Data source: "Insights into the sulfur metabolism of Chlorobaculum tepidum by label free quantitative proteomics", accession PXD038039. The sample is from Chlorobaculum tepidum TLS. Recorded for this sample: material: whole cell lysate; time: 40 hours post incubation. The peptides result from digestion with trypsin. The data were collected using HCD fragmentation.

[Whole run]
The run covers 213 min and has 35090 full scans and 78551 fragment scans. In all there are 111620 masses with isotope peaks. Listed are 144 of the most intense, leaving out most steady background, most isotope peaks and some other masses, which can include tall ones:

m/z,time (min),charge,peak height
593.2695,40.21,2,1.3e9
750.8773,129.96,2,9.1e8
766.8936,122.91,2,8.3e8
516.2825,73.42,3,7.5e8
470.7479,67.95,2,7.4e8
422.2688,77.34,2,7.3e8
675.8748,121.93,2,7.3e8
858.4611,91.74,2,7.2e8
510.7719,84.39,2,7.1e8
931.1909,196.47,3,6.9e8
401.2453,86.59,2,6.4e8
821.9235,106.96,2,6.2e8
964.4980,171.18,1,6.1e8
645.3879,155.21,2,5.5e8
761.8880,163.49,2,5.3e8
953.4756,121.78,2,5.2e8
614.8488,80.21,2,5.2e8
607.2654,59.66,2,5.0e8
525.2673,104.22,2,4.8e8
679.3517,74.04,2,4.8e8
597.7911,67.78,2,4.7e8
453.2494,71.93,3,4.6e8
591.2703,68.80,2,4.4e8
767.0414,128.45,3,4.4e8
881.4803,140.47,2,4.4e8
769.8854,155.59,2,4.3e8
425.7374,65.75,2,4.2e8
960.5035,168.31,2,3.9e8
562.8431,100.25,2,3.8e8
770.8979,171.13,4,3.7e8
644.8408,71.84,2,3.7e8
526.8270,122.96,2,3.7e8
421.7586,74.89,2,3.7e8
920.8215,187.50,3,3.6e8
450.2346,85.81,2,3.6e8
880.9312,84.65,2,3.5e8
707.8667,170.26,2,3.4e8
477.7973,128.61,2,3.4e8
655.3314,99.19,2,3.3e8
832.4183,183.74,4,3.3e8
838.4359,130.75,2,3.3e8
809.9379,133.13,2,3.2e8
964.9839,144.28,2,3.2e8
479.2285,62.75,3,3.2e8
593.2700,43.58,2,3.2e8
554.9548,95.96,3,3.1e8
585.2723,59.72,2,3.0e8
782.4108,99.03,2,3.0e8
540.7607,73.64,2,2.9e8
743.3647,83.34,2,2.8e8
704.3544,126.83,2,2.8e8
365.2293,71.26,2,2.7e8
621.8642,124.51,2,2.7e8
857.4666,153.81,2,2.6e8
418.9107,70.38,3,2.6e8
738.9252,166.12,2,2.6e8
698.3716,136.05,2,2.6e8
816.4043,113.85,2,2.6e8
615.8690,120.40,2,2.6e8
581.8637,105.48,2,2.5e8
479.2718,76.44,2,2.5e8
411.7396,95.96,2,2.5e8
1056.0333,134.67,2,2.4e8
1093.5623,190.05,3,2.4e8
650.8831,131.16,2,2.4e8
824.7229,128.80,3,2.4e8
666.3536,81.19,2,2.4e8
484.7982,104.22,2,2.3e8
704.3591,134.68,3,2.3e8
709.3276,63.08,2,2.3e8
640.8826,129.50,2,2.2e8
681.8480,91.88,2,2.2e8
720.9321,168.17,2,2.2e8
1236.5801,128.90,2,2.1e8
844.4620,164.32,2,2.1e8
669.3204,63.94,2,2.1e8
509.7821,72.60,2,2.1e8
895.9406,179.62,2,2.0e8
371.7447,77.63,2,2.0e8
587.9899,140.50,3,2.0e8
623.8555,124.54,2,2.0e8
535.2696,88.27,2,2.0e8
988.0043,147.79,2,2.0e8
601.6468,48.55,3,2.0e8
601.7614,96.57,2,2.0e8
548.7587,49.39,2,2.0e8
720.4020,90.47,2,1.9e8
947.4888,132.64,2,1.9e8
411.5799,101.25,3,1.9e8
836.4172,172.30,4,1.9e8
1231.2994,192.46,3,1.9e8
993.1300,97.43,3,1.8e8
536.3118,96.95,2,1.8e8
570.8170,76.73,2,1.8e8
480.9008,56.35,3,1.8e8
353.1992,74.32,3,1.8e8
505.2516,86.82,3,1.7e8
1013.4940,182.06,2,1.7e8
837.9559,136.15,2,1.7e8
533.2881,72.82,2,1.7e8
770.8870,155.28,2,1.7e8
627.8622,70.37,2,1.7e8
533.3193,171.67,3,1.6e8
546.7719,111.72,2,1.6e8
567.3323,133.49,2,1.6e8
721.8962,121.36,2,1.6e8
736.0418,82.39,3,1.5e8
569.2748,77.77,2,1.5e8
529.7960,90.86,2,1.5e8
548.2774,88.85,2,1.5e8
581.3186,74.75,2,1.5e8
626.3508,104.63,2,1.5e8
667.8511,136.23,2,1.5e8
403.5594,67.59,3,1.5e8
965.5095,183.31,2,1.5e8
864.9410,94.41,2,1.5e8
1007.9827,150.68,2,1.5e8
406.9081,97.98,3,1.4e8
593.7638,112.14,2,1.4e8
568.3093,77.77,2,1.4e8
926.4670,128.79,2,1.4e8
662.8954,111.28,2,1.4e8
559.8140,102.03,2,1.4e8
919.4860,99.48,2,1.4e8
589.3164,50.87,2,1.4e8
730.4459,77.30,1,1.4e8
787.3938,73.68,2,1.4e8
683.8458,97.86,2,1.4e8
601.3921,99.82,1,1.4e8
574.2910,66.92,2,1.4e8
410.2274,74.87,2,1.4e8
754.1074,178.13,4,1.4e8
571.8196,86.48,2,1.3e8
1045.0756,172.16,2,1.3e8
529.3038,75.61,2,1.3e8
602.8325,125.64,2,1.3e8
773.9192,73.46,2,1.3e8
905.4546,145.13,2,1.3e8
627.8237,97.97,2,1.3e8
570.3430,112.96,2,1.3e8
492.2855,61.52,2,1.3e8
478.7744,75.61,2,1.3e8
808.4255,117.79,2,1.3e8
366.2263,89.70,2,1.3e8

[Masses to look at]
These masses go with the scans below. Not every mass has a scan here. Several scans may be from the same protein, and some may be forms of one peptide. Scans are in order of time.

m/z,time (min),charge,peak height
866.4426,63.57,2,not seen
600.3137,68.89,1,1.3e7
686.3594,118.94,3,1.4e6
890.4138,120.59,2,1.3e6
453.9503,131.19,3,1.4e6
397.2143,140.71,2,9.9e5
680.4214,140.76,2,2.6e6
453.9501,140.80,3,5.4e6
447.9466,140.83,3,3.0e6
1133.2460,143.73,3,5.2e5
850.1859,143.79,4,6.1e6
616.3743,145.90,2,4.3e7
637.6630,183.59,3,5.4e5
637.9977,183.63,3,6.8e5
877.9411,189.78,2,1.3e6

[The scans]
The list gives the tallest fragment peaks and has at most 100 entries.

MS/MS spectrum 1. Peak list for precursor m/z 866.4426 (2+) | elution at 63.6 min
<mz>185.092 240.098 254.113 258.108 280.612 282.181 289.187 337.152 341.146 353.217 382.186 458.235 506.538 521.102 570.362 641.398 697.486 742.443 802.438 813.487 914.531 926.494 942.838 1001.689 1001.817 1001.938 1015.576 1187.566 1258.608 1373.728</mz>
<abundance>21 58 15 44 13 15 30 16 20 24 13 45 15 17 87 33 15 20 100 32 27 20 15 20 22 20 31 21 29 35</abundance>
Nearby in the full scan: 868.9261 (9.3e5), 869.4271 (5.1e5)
Proposed sequence: EQTPSSSTTATAPAIAAK
Estimated probability: 99%
Interpreted peaks: 185.092 int. PS, 240.098 b2-18, 258.108 b2, 282.181 int. PAI, 289.187 y3, 341.146 b3-18, 353.217 int. APAI, 570.362 y6, 641.398 y7, 742.443 y8, 813.487 y9, 914.531 y10, 1015.576 y11, 1373.728 y15

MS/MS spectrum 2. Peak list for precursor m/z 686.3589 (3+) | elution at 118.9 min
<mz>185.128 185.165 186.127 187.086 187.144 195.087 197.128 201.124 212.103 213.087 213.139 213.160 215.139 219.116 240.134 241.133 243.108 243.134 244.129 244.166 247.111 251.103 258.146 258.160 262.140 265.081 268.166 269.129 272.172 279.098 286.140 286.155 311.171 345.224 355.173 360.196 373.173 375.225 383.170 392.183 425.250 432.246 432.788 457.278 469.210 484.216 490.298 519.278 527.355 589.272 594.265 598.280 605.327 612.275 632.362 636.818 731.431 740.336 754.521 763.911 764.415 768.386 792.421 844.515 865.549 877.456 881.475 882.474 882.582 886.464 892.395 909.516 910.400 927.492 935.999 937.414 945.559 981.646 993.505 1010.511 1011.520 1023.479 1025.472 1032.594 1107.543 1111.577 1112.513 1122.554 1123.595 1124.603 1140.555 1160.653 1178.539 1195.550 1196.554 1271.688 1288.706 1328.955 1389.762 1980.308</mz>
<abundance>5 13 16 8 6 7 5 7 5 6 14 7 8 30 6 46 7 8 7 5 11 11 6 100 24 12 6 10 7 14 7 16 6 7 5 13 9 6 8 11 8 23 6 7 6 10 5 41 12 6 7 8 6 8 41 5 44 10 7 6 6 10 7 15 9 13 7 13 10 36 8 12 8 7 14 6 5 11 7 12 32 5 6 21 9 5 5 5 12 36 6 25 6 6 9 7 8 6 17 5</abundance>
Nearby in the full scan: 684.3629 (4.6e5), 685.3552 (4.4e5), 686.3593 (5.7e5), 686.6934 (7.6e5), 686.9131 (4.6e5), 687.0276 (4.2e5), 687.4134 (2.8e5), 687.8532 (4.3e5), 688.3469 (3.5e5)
Proposed sequence: WVSTGHTQGASTIVLSGLDK
Estimated probability: 99%
Interpreted peaks: 185.165 int. IV-28, 187.144 int. TI-28, 195.087 int. GH, 197.128 int. TI-18, 201.124 int. LS, 213.160 int. IV, 215.139 int. TI, 240.134 int. LSG-18, 244.129 y2-18, 258.146 int. LSG, 258.160 a2, 262.140 y2, 286.140 int. GLD, 286.155 b2, 355.173 b3-18, 373.173 int. SGLD, 375.225 y3, 383.170 int. STGH, 432.246 y4, 469.210 b9-17(2+), 519.278 y5, 598.280 b12-18(2+), 632.362 y6, 731.431 y7, 763.911 y15(2+), 764.415 y15(2+) isotope, 792.421 y16(2+), 844.515 y8, 877.456 y18-18(2+), 886.464 y18(2+), 927.492 y19-17(2+), 935.999 y19(2+), 937.414 b9-17, 945.559 y9, 1025.472 b10, 1032.594 y10, 1112.513 b11, 1160.653 y12, 1195.550 b12-18, 1271.688 y13-17, 1288.706 y13, 1389.762 y14
Probably mixed in: M(ox)VIELYDTTLR (2+), giving 247.111 b2, 360.196 b3, 490.298 y4, 605.327 y5, 768.386 y6, 881.475 y7, 1010.511 y8, 1123.595 y9

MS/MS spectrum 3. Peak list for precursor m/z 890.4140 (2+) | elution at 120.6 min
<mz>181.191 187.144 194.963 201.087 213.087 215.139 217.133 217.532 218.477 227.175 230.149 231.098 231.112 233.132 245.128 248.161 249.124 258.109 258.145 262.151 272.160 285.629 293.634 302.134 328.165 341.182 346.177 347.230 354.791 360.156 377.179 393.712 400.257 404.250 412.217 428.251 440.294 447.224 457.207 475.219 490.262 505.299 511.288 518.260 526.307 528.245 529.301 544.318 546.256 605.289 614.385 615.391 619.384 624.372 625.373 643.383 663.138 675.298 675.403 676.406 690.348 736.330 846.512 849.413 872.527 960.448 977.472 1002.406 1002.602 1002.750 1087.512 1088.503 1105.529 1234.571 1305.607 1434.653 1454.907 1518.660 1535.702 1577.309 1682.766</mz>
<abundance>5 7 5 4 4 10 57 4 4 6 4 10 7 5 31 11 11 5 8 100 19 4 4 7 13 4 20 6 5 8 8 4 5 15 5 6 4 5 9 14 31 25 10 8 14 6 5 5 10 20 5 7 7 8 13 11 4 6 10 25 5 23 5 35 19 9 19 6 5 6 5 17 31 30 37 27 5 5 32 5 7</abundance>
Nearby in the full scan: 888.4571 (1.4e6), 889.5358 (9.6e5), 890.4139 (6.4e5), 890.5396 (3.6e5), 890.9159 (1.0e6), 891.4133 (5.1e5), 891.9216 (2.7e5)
Proposed sequence: none found

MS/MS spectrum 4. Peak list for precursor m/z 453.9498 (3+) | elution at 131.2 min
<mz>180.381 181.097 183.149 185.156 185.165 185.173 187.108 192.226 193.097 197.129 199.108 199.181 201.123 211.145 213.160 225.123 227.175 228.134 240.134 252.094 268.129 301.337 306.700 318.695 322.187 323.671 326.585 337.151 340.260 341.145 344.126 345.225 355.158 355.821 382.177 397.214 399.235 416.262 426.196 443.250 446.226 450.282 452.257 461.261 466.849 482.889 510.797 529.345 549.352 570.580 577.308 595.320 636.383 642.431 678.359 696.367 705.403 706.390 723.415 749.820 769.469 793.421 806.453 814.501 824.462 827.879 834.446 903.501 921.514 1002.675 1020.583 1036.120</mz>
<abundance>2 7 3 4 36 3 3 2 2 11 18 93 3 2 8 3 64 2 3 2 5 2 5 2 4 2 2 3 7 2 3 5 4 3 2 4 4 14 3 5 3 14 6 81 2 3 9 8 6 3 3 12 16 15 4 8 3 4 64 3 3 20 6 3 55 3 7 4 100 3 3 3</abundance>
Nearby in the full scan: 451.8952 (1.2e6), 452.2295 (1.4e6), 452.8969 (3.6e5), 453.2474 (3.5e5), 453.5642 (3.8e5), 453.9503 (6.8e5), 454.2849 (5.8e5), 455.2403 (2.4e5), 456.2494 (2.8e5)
Proposed sequence: ILLVPTSSVFRK
Estimated probability: 99%
Interpreted peaks: 181.097 int. PT-18, 185.165 int. LV-28, 187.108 int. SV, 197.129 int. VP, 199.108 int. PT, 199.181 a2, 213.160 int. LV, 227.175 b2, 318.695 y5(2+), 340.260 b3, 450.282 y3, 452.257 y8-18(2+), 461.261 y8(2+), 510.797 y9(2+), 549.352 y4, 636.383 y5, 705.403 y6-18, 706.390 y6-17, 723.415 y6, 806.453 y7-18, 824.462 y7, 903.501 y8-18, 921.514 y8, 1020.583 y9

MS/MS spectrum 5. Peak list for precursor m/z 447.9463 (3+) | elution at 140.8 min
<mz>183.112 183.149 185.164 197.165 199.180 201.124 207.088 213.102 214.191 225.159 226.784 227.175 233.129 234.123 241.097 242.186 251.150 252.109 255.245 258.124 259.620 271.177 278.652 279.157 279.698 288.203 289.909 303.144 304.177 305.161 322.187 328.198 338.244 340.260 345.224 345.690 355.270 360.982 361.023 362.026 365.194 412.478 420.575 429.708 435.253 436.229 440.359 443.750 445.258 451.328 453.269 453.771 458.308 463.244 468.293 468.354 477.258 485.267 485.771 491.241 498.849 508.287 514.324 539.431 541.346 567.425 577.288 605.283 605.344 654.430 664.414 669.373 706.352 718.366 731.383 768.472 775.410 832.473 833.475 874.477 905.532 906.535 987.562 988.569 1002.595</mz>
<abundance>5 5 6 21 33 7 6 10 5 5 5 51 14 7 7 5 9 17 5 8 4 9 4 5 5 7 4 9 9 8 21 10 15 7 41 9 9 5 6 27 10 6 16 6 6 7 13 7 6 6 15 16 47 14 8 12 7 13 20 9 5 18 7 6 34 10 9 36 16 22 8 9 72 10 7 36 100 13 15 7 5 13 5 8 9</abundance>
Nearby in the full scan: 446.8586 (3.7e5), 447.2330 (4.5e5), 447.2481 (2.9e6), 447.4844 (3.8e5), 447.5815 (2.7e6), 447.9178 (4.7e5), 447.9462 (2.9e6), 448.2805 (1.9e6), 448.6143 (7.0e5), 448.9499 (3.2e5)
Proposed sequence: KILLVPT(-h2o)SSVFR
Estimated probability: 55%
Close rivals: KILLVPTS(-h2o)SVFR - 30%
Too few site-determining ions to place the modification firmly.
Interpreted peaks, taking the likeliest candidate: 214.191 a2, 225.159 b2-17, 242.186 b2, 304.177 y2-18, 305.161 y2-17, 322.187 y2, 338.244 b3-17, 340.260 int. ILL, 355.270 b3, 440.359 a4, 451.328 b4-17, 468.354 b4, 485.771 y9-17(2+), 508.287 y4, 539.431 a5, 567.425 b5, 775.410 y7, 874.477 y8, 987.562 y9

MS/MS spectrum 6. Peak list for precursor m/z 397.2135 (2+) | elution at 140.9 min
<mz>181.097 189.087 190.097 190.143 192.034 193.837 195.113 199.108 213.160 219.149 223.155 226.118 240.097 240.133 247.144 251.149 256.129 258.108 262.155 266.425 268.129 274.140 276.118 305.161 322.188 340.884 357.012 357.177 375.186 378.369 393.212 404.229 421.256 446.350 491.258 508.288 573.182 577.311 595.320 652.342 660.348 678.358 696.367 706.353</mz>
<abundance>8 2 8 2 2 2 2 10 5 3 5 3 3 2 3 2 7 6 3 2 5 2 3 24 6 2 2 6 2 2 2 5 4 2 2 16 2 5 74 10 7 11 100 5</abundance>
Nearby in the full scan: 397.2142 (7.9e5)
Proposed sequence: PTSSVFR
Estimated probability: 99%
Interpreted peaks: 181.097 b2-18, 189.087 int. TS, 199.108 b2, 219.149 int. VF-28, 247.144 int. VF, 256.129 int. SSV-18, 258.108 int. TSS-18, 268.129 b3-18, 274.140 int. SSV, 276.118 int. TSS, 305.161 y2-17, 322.188 y2, 375.186 int. TSSV, 404.229 y3-17, 421.256 y3, 491.258 y4-17, 508.288 y4, 577.311 y5-18, 595.320 y5, 678.358 y6-18, 696.367 y6

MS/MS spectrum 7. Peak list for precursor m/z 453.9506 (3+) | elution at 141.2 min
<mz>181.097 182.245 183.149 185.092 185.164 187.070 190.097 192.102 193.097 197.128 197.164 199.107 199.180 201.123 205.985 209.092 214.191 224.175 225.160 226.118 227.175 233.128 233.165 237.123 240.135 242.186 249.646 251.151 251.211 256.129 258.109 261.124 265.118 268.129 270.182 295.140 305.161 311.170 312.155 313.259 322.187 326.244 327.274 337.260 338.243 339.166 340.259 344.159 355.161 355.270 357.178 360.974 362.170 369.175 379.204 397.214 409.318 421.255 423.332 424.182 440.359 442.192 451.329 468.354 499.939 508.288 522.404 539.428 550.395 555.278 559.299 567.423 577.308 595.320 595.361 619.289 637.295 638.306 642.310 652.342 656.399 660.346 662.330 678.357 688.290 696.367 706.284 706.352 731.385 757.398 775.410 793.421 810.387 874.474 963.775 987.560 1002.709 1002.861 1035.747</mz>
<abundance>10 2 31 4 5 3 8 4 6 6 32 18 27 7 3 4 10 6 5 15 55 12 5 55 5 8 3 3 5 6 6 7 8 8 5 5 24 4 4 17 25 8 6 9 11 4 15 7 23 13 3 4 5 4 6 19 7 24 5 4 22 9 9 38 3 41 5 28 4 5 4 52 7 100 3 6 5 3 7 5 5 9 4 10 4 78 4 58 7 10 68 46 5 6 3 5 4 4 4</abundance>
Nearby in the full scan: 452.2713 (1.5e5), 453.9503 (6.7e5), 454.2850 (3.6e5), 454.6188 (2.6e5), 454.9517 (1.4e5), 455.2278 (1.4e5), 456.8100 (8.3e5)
Relative to scan 6, the neutral mass is about 566.42 Da heavier. Shared peaks include scan 6's y2, y3, y4, y5 and y6.
Proposed sequence: KILLVPTSSVFR
Estimated probability: 99%
Interpreted peaks: 181.097 int. PT-18, 197.128 int. VP, 199.107 int. PT, 199.180 int. IL-28, 214.191 a2, 224.175 b2-18, 225.160 b2-17, 227.175 int. IL, 242.186 b2, 305.161 y2-17, 322.187 y2, 326.244 int. LLV, 327.274 a3, 337.260 b3-18, 338.243 b3-17, 340.259 int. ILL, 355.270 b3, 397.214 y7(2+), 421.255 y3, 440.359 a4, 451.329 b4-17, 468.354 b4, 508.288 y4, 539.428 a5, 550.395 b5-17, 567.423 b5, 577.308 y5-18, 595.320 y5, 678.357 y6-18, 696.367 y6, 775.410 y7-18, 793.421 y7, 874.474 y8-18, 987.560 y9-18

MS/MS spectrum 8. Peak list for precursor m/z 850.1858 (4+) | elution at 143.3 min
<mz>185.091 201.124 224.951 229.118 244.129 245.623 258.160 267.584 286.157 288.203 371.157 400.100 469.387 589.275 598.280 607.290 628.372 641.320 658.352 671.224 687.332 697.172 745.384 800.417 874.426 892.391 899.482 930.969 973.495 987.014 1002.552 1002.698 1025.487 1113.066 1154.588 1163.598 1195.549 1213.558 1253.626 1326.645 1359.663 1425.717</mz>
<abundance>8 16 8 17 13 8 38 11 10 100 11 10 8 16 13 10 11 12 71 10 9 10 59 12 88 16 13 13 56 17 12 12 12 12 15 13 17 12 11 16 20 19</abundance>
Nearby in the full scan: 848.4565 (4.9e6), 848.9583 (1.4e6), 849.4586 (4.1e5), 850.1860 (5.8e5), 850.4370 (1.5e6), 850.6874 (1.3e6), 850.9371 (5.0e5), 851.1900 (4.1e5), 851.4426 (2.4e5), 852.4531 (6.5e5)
Proposed sequence: WVSTGHTQGASTIVLSGLDKGETVVESPSADLR
Estimated probability: 90%
Interpreted peaks: 185.091 int. SP, 201.124 int. LS, 229.118 int. LD, 244.129 int. DK, 258.160 a2, 286.157 b2, 288.203 y2, 371.157 int. PSAD, 598.280 b12-18(2+), 607.290 b12(2+), 641.320 y6-17, 658.352 y6, 745.384 y7, 874.426 y8, 973.495 y9, 987.014 y19(2+), 1025.487 b10, 1113.066 b22(2+), 1154.588 b23-18(2+), 1163.598 b23(2+), 1195.549 b12-18, 1213.558 b12, 1326.645 b13, 1359.663 y13, 1425.717 b14

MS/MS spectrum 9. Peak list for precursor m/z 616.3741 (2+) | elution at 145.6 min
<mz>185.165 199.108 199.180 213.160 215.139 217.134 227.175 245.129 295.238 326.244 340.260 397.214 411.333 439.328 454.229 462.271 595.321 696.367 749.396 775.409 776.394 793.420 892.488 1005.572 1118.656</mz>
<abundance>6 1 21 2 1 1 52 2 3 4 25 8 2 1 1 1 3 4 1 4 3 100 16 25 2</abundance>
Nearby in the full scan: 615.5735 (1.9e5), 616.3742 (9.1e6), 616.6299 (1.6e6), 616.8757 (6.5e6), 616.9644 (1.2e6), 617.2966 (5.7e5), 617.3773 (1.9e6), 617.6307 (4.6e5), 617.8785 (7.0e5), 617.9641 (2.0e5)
Against scan 4, the neutral mass is about 128.09 Da lighter. Shared peaks include that scan's b2 and b3. Shifted by that mass, divided by the ion's charge: scan 4's y6 to 595.321 (y5 here), y7 to 696.367 (y6 here), y8 to 793.420 (y7 here), y8(2+) to 397.214 (y7(2+) here), y9 to 892.488 (y8 here).
Proposed sequence: ILLVPTSSVFR
Estimated probability: 99%
Interpreted peaks: 185.165 int. LV-28, 199.108 int. PT, 199.180 a2, 213.160 int. LV, 227.175 b2, 326.244 int. LLV, 340.260 b3, 397.214 y7(2+), 411.333 a4, 439.328 b4, 595.321 y5, 696.367 y6, 775.409 y7-18, 776.394 y7-17, 793.420 y7, 892.488 y8, 1005.572 y9, 1118.656 y10

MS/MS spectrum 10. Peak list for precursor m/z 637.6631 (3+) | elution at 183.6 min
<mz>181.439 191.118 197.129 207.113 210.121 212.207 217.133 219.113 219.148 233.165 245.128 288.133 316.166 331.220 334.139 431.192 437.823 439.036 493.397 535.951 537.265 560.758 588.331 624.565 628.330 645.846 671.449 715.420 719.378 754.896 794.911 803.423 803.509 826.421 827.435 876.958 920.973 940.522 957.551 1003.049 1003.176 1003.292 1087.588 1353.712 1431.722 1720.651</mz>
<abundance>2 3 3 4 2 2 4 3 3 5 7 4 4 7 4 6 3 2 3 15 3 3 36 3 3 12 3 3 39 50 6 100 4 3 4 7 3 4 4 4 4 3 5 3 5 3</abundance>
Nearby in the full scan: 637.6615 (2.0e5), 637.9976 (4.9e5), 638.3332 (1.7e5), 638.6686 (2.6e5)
Proposed sequence: ASFPAFDAFLEALAERR
Estimated probability: 99%
Interpreted peaks: 191.118 int. AF-28, 217.133 int. FP-28, 219.113 int. AF, 245.128 int. FP, 288.133 b3-18, 316.166 int. FPA, 331.220 y2, 334.139 int. AFD, 431.192 int. PAFD, 535.951 y14(3+), 588.331 y10(2+), 645.846 y11(2+), 715.420 y6, 719.378 y12(2+), 754.896 y13(2+), 794.911 y14-17(2+), 803.423 y14(2+), 827.435 y7-17, 876.958 y15(2+), 940.522 y8-17, 957.551 y8, 1087.588 y9-17

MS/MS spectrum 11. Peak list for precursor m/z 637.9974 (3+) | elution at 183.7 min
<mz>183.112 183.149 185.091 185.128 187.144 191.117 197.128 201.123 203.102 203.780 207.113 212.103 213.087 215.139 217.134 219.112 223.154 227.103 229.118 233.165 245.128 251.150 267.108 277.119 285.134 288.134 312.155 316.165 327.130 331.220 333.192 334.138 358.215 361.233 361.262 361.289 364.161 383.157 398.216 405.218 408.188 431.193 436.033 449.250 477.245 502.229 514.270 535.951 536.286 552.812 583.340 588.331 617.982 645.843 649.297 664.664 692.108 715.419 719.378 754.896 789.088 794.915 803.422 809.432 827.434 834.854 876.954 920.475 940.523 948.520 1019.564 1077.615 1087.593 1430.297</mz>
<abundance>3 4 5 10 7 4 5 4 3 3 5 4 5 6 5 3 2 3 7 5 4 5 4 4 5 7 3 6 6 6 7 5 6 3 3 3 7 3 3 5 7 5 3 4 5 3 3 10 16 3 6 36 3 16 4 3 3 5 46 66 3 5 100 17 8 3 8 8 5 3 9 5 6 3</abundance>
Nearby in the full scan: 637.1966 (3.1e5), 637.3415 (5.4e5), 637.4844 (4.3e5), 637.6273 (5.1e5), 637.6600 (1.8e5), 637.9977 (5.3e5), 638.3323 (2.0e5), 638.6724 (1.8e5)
Proposed sequence: ASFPAFDAFLEALAERR selected as M+1
Estimated probability: 99%
Interpreted peaks: 185.128 int. AL, 191.117 int. AF-28, 217.134 int. FP-28, 219.112 int. AF, 245.128 int. FP, 288.134 b3-18, 316.165 int. FPA, 331.220 y2, 334.138 int. AFD, 358.215 y6(2+), 431.193 int. PAFD, 502.229 int. PAFDA, 514.270 y4-17, 535.951 y14(3+), 536.286 y14(3+) isotope, 552.812 y9(2+), 588.331 y10(2+), 645.843 y11(2+), 649.297 int. PAFDAF, 715.419 y6, 719.378 y12(2+), 754.896 y13(2+), 794.915 y14-17(2+), 803.422 y14(2+), 827.434 y7-17, 876.954 y15(2+), 920.475 y16(2+), 940.523 y8-17, 1087.593 y9-17

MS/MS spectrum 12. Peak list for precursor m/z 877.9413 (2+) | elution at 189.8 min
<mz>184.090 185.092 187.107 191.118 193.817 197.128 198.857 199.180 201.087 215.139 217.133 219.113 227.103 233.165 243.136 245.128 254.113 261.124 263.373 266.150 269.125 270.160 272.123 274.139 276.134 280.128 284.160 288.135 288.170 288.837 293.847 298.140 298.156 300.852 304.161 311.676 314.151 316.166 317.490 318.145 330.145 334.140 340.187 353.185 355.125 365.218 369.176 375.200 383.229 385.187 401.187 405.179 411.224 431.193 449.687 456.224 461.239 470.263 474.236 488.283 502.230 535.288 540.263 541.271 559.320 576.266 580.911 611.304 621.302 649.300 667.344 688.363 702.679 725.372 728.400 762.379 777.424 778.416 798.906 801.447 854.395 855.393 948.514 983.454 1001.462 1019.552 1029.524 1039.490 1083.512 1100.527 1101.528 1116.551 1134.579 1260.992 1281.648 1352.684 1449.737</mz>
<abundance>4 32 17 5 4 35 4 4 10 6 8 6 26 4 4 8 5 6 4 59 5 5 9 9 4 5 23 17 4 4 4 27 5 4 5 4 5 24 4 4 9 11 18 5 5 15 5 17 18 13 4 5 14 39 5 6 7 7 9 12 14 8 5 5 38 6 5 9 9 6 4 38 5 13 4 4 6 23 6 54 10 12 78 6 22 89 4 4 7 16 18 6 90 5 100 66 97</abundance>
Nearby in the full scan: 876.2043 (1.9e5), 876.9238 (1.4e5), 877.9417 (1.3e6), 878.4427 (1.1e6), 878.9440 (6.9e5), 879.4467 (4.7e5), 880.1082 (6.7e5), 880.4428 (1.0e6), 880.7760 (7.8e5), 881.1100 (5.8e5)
Compared with scan 10, this peptide measures about 156.10 Da lighter. Shifted by that mass, divided by the ion's charge: that scan's y6 to 559.320 (y5 here), y8 to 801.447 (y7 here), y14(2+) to 725.372 (y13(2+) here), y15(2+) to 798.906 (y14(2+) here).
Proposed sequence: ASFPAFDAFLEALAER
Estimated probability: 99%
Interpreted peaks: 191.118 int. AF-28, 201.087 int. EA, 215.139 int. LE-28, 217.133 int. FP-28, 219.113 int. AF, 243.136 int. LE, 245.128 int. FP, 288.135 b3-18, 304.161 y2, 316.166 int. FPA, 334.140 int. AFD, 375.200 y3, 385.187 b4-18, 405.179 int. AFDA, 431.193 int. PAFD, 456.224 b5-18, 461.239 int. AFLE, 474.236 b5, 488.283 y4, 502.230 int. PAFDA, 559.320 y5, 621.302 b6, 649.300 int. PAFDAF, 688.363 y6, 725.372 y13(2+), 798.906 y14(2+), 801.447 y7, 948.514 y8, 1019.552 y9, 1134.579 y10, 1281.648 y11, 1352.684 y12, 1449.737 y13

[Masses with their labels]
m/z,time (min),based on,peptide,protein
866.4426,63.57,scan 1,EQTPSSSTTATAPAIAAK,Multidrug resistance protein MdtA-like C-terminal permuted SH3 domain-containing protein (Q8KAV3)
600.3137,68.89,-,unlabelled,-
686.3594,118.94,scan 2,WVSTGHTQGASTIVLSGLDK,Multidrug resistance protein MdtA-like C-terminal permuted SH3 domain-containing protein (Q8KAV3)
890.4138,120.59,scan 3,unlabelled,-
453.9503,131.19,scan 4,ILLVPTSSVFRK,Multidrug resistance protein MdtA-like C-terminal permuted SH3 domain-containing protein (Q8KAV3)
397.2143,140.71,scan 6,PTSSVFR,Multidrug resistance protein MdtA-like C-terminal permuted SH3 domain-containing protein (Q8KAV3)
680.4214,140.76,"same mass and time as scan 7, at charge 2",KILLVPTSSVFR,Multidrug resistance protein MdtA-like C-terminal permuted SH3 domain-containing protein (Q8KAV3)
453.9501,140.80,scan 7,KILLVPTSSVFR,Multidrug resistance protein MdtA-like C-terminal permuted SH3 domain-containing protein (Q8KAV3)
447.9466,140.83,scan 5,KILLVPT(-h2o)SSVFR (site uncertain),Multidrug resistance protein MdtA-like C-terminal permuted SH3 domain-containing protein (Q8KAV3)
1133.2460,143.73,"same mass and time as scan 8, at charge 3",WVSTGHTQGASTIVLSGLDKGETVVESPSADLR,Multidrug resistance protein MdtA-like C-terminal permuted SH3 domain-containing protein (Q8KAV3)
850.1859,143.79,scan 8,WVSTGHTQGASTIVLSGLDKGETVVESPSADLR,Multidrug resistance protein MdtA-like C-terminal permuted SH3 domain-containing protein (Q8KAV3)
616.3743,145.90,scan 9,ILLVPTSSVFR,Multidrug resistance protein MdtA-like C-terminal permuted SH3 domain-containing protein (Q8KAV3)
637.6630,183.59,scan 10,ASFPAFDAFLEALAERR,"CobN protein, putative (Q8KFA9)"
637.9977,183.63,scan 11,ASFPAFDAFLEALAERR selected as M+1,"CobN protein, putative (Q8KFA9)"
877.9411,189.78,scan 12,ASFPAFDAFLEALAER,"CobN protein, putative (Q8KFA9)"

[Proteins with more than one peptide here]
- Scans 1, 2, 4, 5, 6, 7, 8 and 9: 7 peptides of Multidrug resistance protein MdtA-like C-terminal permuted SH3 domain-containing protein (CT2048, Q8KAV3). These scans cover residues 57-74, 88-100 and 119-151 of its 172 residues.
- Scans 10, 11 and 12: 2 peptides of CobN protein, putative (CT0418, Q8KFA9). These scans cover residues 71-87 of its 1259 residues.